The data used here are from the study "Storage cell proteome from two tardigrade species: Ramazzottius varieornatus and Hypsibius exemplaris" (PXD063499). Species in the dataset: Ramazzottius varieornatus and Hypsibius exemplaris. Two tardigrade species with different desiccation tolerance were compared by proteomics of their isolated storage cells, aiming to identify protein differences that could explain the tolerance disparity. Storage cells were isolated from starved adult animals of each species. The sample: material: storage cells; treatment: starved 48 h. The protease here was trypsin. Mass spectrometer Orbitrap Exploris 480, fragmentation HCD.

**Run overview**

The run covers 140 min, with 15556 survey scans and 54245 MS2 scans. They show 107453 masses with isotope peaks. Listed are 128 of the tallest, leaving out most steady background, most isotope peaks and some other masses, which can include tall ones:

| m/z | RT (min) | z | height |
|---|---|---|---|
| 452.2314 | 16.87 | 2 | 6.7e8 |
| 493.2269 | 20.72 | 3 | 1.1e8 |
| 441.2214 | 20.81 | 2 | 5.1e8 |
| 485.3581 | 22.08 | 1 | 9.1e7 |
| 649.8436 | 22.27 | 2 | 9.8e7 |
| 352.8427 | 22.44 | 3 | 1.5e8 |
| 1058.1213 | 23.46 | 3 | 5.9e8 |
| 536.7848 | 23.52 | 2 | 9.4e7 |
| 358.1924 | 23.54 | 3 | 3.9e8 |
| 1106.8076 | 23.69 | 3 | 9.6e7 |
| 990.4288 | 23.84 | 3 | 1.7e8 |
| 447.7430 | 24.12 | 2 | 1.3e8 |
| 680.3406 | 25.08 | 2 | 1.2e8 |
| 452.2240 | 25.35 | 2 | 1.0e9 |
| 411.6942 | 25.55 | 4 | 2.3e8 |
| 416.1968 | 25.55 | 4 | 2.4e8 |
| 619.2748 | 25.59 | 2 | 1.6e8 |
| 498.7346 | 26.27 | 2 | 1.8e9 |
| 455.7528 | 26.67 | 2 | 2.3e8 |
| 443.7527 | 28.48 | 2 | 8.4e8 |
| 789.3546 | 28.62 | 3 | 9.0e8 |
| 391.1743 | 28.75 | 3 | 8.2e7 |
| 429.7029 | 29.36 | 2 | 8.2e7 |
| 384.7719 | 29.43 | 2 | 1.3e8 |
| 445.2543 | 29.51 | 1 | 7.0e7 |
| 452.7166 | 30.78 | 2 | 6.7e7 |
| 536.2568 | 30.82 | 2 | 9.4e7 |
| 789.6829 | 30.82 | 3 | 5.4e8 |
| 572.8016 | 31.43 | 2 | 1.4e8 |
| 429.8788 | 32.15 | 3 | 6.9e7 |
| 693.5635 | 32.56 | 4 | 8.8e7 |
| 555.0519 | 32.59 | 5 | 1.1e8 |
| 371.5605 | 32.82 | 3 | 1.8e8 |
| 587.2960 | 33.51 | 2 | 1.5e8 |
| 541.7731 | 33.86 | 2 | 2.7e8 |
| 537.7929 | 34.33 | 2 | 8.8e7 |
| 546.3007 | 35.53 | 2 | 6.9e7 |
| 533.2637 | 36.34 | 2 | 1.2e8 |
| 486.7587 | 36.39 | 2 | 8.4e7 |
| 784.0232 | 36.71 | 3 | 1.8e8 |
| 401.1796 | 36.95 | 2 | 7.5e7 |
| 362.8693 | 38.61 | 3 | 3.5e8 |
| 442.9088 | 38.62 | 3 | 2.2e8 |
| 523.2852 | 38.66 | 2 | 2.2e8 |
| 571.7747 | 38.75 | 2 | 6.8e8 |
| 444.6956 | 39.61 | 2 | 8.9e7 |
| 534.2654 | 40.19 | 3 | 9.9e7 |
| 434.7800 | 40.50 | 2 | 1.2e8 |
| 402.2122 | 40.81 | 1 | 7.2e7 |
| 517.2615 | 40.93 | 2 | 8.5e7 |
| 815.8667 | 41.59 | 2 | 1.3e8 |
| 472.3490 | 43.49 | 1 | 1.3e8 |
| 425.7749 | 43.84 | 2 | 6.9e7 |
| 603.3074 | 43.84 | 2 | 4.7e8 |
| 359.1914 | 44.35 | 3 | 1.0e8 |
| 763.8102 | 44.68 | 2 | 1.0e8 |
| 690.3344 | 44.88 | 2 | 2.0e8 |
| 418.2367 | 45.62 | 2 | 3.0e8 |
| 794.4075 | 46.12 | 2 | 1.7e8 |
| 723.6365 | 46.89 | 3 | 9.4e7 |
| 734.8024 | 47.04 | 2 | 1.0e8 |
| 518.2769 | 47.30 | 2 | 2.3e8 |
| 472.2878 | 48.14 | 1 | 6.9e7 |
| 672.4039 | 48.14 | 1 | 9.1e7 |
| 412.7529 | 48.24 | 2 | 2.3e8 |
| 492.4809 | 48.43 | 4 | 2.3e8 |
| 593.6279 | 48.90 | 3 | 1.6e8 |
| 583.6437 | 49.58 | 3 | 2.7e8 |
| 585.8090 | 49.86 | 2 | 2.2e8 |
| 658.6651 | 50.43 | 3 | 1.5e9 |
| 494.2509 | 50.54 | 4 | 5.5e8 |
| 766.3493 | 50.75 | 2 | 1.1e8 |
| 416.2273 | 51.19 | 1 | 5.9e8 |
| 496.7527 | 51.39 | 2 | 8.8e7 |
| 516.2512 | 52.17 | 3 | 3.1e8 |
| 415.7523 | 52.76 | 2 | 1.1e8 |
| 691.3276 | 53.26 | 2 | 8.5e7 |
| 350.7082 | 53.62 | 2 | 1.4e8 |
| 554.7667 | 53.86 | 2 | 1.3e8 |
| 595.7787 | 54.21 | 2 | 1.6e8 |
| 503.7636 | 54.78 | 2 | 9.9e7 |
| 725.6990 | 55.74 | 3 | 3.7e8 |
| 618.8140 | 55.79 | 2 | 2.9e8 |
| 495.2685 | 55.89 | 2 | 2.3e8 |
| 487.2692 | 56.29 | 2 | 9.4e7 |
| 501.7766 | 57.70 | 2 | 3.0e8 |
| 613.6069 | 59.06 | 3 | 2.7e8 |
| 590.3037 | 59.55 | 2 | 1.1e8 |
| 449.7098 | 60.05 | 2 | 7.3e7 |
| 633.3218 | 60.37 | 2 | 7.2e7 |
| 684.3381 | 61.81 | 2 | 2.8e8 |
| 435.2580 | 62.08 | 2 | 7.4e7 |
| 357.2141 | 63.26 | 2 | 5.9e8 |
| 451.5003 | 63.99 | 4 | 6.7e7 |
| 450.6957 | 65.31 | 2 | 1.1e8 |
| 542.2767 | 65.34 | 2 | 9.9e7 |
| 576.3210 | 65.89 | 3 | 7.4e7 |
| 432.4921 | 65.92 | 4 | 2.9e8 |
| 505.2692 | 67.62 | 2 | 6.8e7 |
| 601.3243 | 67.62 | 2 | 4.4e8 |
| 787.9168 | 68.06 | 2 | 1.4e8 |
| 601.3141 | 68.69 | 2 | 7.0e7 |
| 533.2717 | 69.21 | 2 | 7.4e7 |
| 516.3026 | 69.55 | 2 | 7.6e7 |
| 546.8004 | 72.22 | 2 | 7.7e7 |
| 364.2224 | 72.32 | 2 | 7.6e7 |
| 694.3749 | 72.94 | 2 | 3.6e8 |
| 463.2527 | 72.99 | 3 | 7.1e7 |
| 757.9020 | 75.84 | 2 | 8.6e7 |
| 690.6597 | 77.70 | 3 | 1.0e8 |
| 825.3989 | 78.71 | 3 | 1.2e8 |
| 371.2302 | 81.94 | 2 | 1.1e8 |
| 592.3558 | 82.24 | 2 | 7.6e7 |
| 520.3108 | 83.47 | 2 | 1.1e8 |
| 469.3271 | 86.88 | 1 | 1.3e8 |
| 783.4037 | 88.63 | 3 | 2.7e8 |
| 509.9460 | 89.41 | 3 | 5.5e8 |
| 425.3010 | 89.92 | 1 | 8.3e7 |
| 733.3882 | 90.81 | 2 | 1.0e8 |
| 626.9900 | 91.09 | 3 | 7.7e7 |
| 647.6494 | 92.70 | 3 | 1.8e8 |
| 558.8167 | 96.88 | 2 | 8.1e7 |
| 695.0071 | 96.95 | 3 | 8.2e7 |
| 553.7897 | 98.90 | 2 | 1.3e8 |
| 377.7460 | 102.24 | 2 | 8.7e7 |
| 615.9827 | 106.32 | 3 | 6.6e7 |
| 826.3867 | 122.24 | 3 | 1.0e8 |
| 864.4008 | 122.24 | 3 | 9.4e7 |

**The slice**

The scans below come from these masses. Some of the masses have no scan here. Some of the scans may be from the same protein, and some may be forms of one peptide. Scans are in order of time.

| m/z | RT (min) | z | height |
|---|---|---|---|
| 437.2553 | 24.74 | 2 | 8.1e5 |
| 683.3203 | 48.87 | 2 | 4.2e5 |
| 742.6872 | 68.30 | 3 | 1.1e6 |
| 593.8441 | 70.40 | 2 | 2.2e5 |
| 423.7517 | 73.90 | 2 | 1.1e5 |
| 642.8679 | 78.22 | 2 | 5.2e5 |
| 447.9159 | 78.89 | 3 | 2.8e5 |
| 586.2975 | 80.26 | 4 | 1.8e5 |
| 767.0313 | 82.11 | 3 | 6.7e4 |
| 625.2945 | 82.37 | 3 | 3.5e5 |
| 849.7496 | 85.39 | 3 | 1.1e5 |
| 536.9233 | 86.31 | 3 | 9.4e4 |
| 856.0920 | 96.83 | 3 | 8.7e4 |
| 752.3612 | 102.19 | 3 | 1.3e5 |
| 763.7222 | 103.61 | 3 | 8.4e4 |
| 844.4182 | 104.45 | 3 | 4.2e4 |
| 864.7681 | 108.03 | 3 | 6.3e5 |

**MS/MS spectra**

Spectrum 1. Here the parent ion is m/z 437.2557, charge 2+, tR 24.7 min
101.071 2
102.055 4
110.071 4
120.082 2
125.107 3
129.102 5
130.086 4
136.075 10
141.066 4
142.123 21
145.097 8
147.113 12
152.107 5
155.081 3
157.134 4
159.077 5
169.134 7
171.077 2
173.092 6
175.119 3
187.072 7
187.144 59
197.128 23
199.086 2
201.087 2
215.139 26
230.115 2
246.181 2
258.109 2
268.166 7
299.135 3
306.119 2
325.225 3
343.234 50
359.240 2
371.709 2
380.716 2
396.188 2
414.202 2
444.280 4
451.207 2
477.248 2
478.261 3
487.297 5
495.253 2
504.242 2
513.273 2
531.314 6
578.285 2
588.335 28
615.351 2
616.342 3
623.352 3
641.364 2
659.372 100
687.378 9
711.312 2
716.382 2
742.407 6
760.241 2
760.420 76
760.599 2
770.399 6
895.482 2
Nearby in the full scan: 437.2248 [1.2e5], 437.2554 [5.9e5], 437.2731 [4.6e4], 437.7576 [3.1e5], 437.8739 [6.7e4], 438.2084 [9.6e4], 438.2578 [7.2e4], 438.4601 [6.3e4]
Leading candidate: ITAGSTPVK, 99%
Protein: Uncharacterized protein (RvY_09802-1, A0A1D1VJL3)
Interpreted peaks: 129.102 y1-H2O | 130.086 y1-NH3 | 145.097 int(TA-CO) | 147.113 y1 | 155.081 int(TA-H2O) | 173.092 int(TA) | 187.144 a2 | 197.128 b2-H2O | 215.139 b2 | 230.115 int(TAG) | 246.181 y2 | 268.166 b3-H2O | 325.225 y3-H2O | 343.234 y3 | 371.709 y8-H2O^2 | 380.716 y8^2 | 444.280 y4 | 531.314 y5 | 588.335 y6 | 641.364 y7-H2O | 659.372 y7 | 742.407 y8-H2O | 760.420 y8

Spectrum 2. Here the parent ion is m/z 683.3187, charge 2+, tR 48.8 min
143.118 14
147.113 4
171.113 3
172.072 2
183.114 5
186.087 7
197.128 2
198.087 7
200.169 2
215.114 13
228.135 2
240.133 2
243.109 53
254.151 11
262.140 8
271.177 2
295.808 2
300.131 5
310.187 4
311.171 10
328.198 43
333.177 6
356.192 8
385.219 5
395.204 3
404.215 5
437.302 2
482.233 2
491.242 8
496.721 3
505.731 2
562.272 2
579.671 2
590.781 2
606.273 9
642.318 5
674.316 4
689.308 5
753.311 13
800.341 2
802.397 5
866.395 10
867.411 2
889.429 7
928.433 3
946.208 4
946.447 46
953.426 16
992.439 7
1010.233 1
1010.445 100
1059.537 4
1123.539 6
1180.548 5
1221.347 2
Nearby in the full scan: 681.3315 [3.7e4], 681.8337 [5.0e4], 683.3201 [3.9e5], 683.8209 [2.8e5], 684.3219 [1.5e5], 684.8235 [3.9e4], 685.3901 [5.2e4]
Leading candidate: GGAGIGSLM(ox)DSAADK, 99%
Protein: Uncharacterized protein (RvY_17051-1, A0A1D1W4T0)
Interpreted peaks: 143.118 int(GI-CO) | 147.113 y1 | 171.113 int(GI) | 186.087 b3 | 215.114 a4 | 228.135 int(GIG) | 243.109 b4 | 262.140 y2 | 328.198 a5 | 333.177 y3 | 356.192 b5 | 395.204 b6-H2O | 404.215 y4 | 482.233 b7-H2O | 491.242 y5 | 496.721 y10-H2O^2 | 505.731 y10^2 | 562.272 y11^2 | 590.781 y12^2 | 606.273 y6 | 674.316 parent-H2O^2 | 689.308 y7-CH4SO | 753.311 y7 | 802.397 y8-CH4SO | 866.395 y8 | 889.429 y9-CH4SO | 946.447 y10-CH4SO | 953.426 y9 | 992.439 y10-H2O | 1010.445 y10 | 1059.537 y11-CH4SO | 1123.539 y11 | 1180.548 y12

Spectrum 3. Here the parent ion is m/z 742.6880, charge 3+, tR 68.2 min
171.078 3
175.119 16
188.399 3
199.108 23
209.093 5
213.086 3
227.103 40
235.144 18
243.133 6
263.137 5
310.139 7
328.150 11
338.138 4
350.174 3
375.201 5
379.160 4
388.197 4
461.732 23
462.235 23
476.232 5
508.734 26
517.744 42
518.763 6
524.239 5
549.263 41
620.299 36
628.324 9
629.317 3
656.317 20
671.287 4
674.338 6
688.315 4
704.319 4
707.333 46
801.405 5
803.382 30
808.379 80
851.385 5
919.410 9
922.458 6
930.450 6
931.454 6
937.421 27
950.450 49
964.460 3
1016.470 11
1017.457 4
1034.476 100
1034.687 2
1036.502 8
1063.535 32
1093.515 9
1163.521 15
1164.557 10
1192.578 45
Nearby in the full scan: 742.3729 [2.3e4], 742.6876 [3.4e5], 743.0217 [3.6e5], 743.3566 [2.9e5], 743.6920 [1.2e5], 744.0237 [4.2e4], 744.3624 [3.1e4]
Leading candidate: VYQQHFFIEPETSASSAER, 99%
Protein: Aminopeptidase (RvY_06267-1, A0A1D1UYI1)
Interpreted peaks: 175.119 y1 | 199.108 int(EP-CO) | 209.093 int(EP-H2O) | 227.103 int(EP) | 235.144 a2 | 243.133 int(IE) | 263.137 b2 | 310.139 int(PET-H2O) | 328.150 int(PET) | 375.201 y3 | 462.235 y4 | 508.734 y10-H2O^2 | 517.744 y10^2 | 549.263 y5 | 620.299 y6 | 628.324 a5 | 656.317 b5 | 707.333 y7 | 803.382 b6 | 808.379 y8 | 919.410 y9-H2O | 922.458 a7 | 937.421 y9 | 950.450 b7 | 1016.470 y10-H2O | 1017.457 y10-NH3 | 1034.476 y10 | 1063.535 b8 | 1163.521 y11 | 1192.578 b9

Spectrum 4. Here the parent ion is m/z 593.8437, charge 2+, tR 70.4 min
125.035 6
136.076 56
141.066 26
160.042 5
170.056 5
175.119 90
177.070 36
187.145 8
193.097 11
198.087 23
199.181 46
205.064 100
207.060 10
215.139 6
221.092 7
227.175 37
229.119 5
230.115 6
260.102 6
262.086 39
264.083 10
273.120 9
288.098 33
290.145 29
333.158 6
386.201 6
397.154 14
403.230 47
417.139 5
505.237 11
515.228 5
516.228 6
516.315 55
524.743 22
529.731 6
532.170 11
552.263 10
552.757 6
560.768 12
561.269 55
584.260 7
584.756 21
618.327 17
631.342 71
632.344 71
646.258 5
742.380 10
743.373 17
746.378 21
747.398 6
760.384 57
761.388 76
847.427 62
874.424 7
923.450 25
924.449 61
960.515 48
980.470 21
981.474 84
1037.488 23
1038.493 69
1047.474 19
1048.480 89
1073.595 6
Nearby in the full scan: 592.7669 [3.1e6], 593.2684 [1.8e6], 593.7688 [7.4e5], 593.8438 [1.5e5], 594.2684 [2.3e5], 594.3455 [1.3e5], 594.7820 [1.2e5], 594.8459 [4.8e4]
Leading candidate: LLITQLNTDR, 99%
Protein: Aminopeptidase (RvY_06267-1, A0A1D1UYI1)
Interpreted peaks: 175.119 y1 | 199.181 a2 | 227.175 b2 | 273.120 y2-NH3 | 290.145 y2 | 505.237 y4 | 618.327 y5 | 746.378 y6 | 847.427 y7 | 960.515 y8 | 1073.595 y9
Probably mixed in: M(ox)GGYEDILDR [z=2] - 205.064 b2 | 262.086 b3 | 403.230 y3 | 516.315 y4 | 631.342 y5 | 760.384 y6 | 923.450 y7 | 980.470 y8 | 1037.488 y9

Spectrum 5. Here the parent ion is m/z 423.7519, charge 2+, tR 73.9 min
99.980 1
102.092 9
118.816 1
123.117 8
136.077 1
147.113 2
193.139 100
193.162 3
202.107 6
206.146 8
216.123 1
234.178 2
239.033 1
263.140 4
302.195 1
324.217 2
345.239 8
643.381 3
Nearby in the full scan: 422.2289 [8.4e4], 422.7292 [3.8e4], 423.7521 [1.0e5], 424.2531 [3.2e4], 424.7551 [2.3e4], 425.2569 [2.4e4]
Leading candidate: not identified

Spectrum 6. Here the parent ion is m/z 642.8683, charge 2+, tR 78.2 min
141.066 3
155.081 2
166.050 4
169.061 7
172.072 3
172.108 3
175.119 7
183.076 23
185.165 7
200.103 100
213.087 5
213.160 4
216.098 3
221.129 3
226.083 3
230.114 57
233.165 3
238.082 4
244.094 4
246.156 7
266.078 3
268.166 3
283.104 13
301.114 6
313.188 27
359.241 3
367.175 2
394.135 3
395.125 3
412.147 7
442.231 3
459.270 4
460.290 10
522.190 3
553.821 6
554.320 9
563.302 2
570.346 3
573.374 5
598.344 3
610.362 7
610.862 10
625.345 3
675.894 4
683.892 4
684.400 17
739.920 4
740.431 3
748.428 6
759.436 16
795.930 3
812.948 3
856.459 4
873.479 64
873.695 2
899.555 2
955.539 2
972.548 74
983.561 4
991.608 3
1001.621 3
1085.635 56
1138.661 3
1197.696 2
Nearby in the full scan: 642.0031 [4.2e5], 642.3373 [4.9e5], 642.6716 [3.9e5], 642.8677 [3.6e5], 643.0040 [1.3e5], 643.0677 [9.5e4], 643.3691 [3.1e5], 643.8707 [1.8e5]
Leading candidate: AQIVNDALTLAR, 99%
Protein: Aminopeptidase (RvY_06267-1, A0A1D1UYI1)
Interpreted peaks: 172.108 a2 | 175.119 y1 | 183.076 b2-NH3 | 185.165 int(IV-CO) | 200.103 b2 | 213.160 int(IV) | 246.156 y2 | 301.114 int(NDA) | 313.188 b3 | 359.241 y3 | 442.231 int(IVND) | 460.290 y4 | 573.374 y5 | 598.344 y11-H2O^2 | 759.436 y7 | 856.459 y8-NH3 | 873.479 y8 | 972.548 y9 | 1085.635 y10

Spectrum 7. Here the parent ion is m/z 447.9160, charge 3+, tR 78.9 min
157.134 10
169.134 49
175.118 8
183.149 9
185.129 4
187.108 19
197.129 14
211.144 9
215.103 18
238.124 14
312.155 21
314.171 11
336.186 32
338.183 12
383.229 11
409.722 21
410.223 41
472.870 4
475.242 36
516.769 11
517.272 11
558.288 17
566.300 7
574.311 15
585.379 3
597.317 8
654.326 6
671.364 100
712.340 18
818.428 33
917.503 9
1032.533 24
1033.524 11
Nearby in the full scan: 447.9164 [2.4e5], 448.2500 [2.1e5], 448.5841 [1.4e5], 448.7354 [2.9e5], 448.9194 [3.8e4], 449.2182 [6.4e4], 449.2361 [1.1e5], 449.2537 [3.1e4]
Leading candidate: LPVDVFPVHYR, 99%
Protein: Aminopeptidase (RvY_06267-1, A0A1D1UYI1)
Interpreted peaks: 169.134 int(PV-CO) | 175.118 y1 | 183.149 a2 | 187.108 int(VD-CO) | 197.129 int(PV) | 211.144 b2 | 215.103 int(VD) | 238.124 y3^2 | 312.155 int(PVD) | 314.171 int(VDV) | 336.186 y5^2 | 338.183 y2 | 409.722 y6^2 | 410.223 y10^3 | 475.242 y3 | 516.769 y8^2 | 517.272 y8^2 isotope | 566.300 y9^2 | 574.311 y4 | 654.326 y5-NH3 | 671.364 b6 | 818.428 y6 | 917.503 y7 | 1032.533 y8

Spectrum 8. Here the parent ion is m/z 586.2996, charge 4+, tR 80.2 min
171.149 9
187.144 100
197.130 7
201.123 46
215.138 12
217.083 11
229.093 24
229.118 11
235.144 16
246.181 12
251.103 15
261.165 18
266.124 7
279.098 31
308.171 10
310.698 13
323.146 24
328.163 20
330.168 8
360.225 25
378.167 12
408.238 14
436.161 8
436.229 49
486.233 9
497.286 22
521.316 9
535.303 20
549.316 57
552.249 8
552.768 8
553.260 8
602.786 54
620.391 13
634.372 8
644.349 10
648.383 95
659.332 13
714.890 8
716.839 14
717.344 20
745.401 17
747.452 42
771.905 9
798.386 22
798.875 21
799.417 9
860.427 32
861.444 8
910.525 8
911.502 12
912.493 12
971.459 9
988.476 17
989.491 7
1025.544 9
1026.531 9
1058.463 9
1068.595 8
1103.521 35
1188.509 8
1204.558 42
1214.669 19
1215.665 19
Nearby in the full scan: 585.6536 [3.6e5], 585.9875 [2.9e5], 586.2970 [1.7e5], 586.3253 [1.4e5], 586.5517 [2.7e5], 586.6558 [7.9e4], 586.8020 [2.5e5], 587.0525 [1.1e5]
Leading candidate: GAHGIIVVYDITDQDTFHNVK, 99%
Protein: Uncharacterized protein (RvY_09802-1, A0A1D1VJL3)
Interpreted peaks: 187.144 int(IT-CO) | 197.130 int(IT-H2O) | 201.123 int(DI-CO) | 215.138 int(IT) | 217.083 int(TD) | 229.118 int(DI) | 246.181 y2 | 251.103 int(YD-CO) | 266.124 b3 | 279.098 int(YD) | 308.171 int(HGI) | 323.146 b4 | 330.168 y8^3 | 360.225 y3 | 378.167 int(VYD) | 408.238 a5 | 436.229 b5 | 486.233 y8-NH3^2 | 497.286 y4 | 549.316 b6 | 602.786 y10^2 | 620.391 a7 | 644.349 y5 | 648.383 b7 | 659.332 y11^2 | 716.839 y12^2 | 717.344 y12^2 isotope | 745.401 y6 | 747.452 b8 | 860.427 y7 | 910.525 b9 | 971.459 y8-NH3 | 988.476 y8 | 1025.544 b10 | 1103.521 y9 | 1204.558 y10

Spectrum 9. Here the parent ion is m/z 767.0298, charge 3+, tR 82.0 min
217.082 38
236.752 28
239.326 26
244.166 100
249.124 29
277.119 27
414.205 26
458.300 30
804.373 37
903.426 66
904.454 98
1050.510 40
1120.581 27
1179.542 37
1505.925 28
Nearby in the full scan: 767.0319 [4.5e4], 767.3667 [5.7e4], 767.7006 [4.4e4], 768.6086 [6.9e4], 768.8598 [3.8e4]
Leading candidate: YLEGHGFVFESETDTETIPK, 90%
Protein: glutamine--fructose-6-phosphate transaminase (isomerizing) (RvY_00572-1, A0A1D1UD88)
Interpreted peaks: 217.082 int(ES) | 244.166 y2 | 249.124 int(FE-CO) | 277.119 int(FE) | 458.300 y4 | 804.373 b7 | 903.426 b8 | 904.454 y8 | 1050.510 b9 | 1179.542 b10

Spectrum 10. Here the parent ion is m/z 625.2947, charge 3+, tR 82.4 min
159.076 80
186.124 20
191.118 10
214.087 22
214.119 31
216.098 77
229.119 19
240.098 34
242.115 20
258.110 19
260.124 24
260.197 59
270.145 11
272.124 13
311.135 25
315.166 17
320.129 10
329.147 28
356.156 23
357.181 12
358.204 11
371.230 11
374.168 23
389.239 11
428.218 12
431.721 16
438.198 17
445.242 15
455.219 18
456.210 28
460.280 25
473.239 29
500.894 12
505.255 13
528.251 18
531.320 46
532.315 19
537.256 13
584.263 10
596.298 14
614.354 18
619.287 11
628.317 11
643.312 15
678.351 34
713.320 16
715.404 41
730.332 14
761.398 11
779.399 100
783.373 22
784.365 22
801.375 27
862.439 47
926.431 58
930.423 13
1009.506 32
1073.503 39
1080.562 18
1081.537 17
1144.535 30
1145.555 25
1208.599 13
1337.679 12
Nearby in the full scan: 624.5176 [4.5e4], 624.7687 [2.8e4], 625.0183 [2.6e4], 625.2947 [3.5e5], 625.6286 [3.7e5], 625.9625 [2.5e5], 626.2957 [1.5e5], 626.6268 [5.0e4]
Leading candidate: SATNVEQAFM(ox)TM(ox)AAEIK, 99%
Protein: Uncharacterized protein (RvY_09802-1, A0A1D1VJL3)
Interpreted peaks: 159.076 b2 | 186.124 int(NV-CO) | 214.119 int(NV) | 216.098 int(TN) | 229.119 int(VE) | 240.098 int(EQ-H2O) | 242.115 b3-H2O | 258.110 int(EQ) | 260.124 b3 | 260.197 y2 | 272.124 int(AAE) | 311.135 int(EQA-H2O) | 315.166 int(TNV) | 320.129 int(TM(ox)A) | 329.147 int(EQA) | 356.156 b4-H2O | 371.230 y3-H2O | 374.168 b4 | 389.239 y3 | 428.218 int(VEQA) | 445.242 a5 | 455.219 b5-H2O | 456.210 b5-NH3 | 460.280 y4 | 473.239 b5 | 505.255 y9-CH4SO^2 | 528.251 y9-H2O^2 | 531.320 y5 | 537.256 y9^2 | 584.263 b6-H2O | 614.354 y6-CH4SO | 619.287 parent-H2O^3 | 678.351 y6 | 713.320 b7-NH3 | 715.404 y7-CH4SO | 730.332 b7 | 761.398 y7-H2O | 779.399 y7 | 783.373 b8-H2O | 801.375 b8 | 862.439 y8-CH4SO | 926.431 y8 | 930.423 b9-H2O | 1009.506 y9-CH4SO | 1073.503 y9 | 1144.535 y10 | 1208.599 y11-CH4SO

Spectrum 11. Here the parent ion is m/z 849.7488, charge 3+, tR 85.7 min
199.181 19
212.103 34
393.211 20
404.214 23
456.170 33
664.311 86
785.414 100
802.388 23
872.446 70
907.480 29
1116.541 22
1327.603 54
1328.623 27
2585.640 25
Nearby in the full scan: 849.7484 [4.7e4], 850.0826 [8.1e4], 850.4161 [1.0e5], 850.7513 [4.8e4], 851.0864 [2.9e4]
Leading candidate: ILLSVM(ox)SM(ox)LAEPNDESPANVDAAK, 60%
Protein: Ubiquitin-conjugating enzyme E2 G2 (RvY_07022-1, A0A1D1V0M2), if the peptide is right
Interpreted peaks: 199.181 a2 | 212.103 int(PN) | 393.211 y8^2 | 404.214 y4 | 456.170 int(EPND) | 664.311 y13^2 | 785.414 y8 | 872.446 y9 | 1327.603 y13

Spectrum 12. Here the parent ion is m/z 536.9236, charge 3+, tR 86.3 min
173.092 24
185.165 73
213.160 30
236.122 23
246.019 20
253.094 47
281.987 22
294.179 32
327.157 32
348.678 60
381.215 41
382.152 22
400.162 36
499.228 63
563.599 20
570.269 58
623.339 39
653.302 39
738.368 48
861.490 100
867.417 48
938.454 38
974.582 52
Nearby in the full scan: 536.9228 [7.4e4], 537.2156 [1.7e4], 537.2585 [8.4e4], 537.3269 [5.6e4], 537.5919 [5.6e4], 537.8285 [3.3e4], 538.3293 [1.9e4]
Leading candidate: HDFVATAEDELSFK, 99%
Protein: GRB2 (RvY_11448-1, A0A1D1VKG7)
Interpreted peaks: 173.092 int(AT) | 253.094 b2 | 294.179 y2 | 327.157 b6-H2O^2 | 381.215 y3 | 382.152 b3-H2O | 400.162 b3 | 499.228 b4 | 570.269 b5 | 623.339 y5 | 653.302 b6-H2O | 738.368 y6 | 867.417 y7 | 938.454 y8

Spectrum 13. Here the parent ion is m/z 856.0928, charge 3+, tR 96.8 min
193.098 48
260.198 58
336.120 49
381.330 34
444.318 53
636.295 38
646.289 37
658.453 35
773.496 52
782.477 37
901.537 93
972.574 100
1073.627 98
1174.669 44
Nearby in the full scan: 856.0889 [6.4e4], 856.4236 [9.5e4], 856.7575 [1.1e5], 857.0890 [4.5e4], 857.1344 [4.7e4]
Leading candidate: GYDSAGLAVDSGPDSTTAQDTIAIIK, 90%
Protein: glutamine--fructose-6-phosphate transaminase (isomerizing) (RvY_00572-1, A0A1D1UD88)
Interpreted peaks: 193.098 a2 | 260.198 y2 | 336.120 b3 | 444.318 y4 | 646.289 b7-H2O | 658.453 y6 | 901.537 y8 | 972.574 y9 | 1073.627 y10 | 1174.669 y11

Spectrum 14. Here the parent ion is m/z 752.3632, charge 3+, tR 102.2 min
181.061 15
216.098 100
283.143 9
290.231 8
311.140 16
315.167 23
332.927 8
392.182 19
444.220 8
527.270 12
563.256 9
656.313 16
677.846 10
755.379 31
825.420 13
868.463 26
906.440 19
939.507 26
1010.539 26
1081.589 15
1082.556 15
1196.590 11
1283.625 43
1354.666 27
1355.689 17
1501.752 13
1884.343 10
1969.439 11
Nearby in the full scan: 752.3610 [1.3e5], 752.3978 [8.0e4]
Leading candidate: SQVEYFFASDAAAIVEHTNR, 99%
Protein: glutamine--fructose-6-phosphate transaminase (isomerizing) (RvY_00572-1, A0A1D1UD88)
Interpreted peaks: 216.098 b2 | 283.143 int(YF-CO) | 311.140 int(YF) | 315.167 b3 | 392.182 int(VEY) | 527.270 y4 | 656.313 y5 | 677.846 y13^2 | 755.379 y6 | 868.463 y7 | 906.440 y16^2 | 939.507 y8 | 1010.539 y9 | 1081.589 y10 | 1196.590 y11 | 1283.625 y12 | 1354.666 y13 | 1501.752 y14

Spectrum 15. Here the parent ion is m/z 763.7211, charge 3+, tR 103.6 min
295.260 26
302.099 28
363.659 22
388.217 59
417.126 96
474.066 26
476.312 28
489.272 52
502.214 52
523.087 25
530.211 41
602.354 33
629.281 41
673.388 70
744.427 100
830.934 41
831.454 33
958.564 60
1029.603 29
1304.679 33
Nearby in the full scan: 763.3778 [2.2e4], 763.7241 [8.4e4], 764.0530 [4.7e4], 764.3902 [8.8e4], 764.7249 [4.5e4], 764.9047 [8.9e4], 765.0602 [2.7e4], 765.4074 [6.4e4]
Leading candidate: DGEDIVPTSASTSATLAALTGPSK, 90%
Protein: Uncharacterized protein (RvY_14369-1, A0A1D1VR33)
Interpreted peaks: 302.099 b3 | 388.217 y4 | 417.126 b4 | 489.272 y5 | 502.214 a5 | 530.211 b5 | 602.354 y6 | 629.281 b6 | 673.388 y7 | 744.427 y8 | 830.934 y18^2 | 958.564 y10 | 1029.603 y11

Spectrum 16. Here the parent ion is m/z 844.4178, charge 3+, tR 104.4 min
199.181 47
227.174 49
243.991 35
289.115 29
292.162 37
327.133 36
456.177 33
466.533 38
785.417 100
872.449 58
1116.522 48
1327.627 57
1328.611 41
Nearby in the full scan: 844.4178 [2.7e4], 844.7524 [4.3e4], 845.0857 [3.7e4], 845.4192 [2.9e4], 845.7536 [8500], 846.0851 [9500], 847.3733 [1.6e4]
Leading candidate: ILLSVM(ox)SMLAEPNDESPANVDAAK, 30%; else ILLSVMSM(ox)LAEPNDESPANVDAAK, 25%
Protein: Ubiquitin-conjugating enzyme E2 G2 (RvY_07022-1, A0A1D1V0M2), if the peptide is right
Interpreted peaks for the leading candidate: 199.181 a2 | 227.174 b2 | 327.133 int(PND) | 456.177 int(EPND) | 785.417 y8 | 872.449 y9 | 1116.522 y11 | 1327.627 y13

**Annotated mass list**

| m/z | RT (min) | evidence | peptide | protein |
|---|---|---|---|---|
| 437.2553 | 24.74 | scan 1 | ITAGSTPVK | Uncharacterized protein (A0A1D1VJL3) |
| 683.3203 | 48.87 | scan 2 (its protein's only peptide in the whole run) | GGAGIGSLM(ox)DSAADK | Uncharacterized protein (A0A1D1W4T0) (rests on one peptide) |
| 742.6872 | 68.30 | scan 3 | VYQQHFFIEPETSASSAER | Aminopeptidase (A0A1D1UYI1) |
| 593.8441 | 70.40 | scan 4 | LLITQLNTDR | Aminopeptidase (A0A1D1UYI1) |
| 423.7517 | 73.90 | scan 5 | not assigned | - |
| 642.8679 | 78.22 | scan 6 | AQIVNDALTLAR | Aminopeptidase (A0A1D1UYI1) |
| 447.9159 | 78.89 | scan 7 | LPVDVFPVHYR | Aminopeptidase (A0A1D1UYI1) |
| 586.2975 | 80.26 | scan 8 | GAHGIIVVYDITDQDTFHNVK | Uncharacterized protein (A0A1D1VJL3) |
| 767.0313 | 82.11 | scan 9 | YLEGHGFVFESETDTETIPK | glutamine--fructose-6-phosphate transaminase (isomerizing) (A0A1D1UD88) |
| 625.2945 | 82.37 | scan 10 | SATNVEQAFM(ox)TM(ox)AAEIK | Uncharacterized protein (A0A1D1VJL3) |
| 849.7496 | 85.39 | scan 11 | ILLSVM(ox)SM(ox)LAEPNDESPANVDAAK (uncertain) | Ubiquitin-conjugating enzyme E2 G2 (A0A1D1V0M2), if the peptide is right |
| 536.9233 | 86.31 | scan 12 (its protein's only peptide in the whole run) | HDFVATAEDELSFK | GRB2 (A0A1D1VKG7) (rests on one peptide) |
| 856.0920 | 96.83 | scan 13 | GYDSAGLAVDSGPDSTTAQDTIAIIK | glutamine--fructose-6-phosphate transaminase (isomerizing) (A0A1D1UD88) |
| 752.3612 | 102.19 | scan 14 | SQVEYFFASDAAAIVEHTNR | glutamine--fructose-6-phosphate transaminase (isomerizing) (A0A1D1UD88) |
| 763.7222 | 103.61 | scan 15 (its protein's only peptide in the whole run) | DGEDIVPTSASTSATLAALTGPSK | Uncharacterized protein (A0A1D1VR33) (rests on one peptide) |
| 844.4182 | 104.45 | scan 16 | ILLSVM(ox)SMLAEPNDESPANVDAAK (only a guess) | Ubiquitin-conjugating enzyme E2 G2 (A0A1D1V0M2), if the peptide is right |
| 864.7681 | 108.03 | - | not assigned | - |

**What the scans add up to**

- Scans 1, 8 and 10: 3 peptides of Uncharacterized protein (RvY_09802-1, A0A1D1VJL3). These scans cover residues 80-100, 154-170 and 187-195 of its 202 residues.
- Scans 3, 4, 6 and 7: 4 peptides of Aminopeptidase (RvY_06267-1, A0A1D1UYI1). These scans cover residues 143-153, 615-633, 701-710 and 719-730 of its 1022 residues.
- Scans 9, 13 and 14: 3 peptides of glutamine--fructose-6-phosphate transaminase (isomerizing) (RvY_00572-1, A0A1D1UD88). These scans cover residues 34-59, 133-152 and 261-280 of its 692 residues.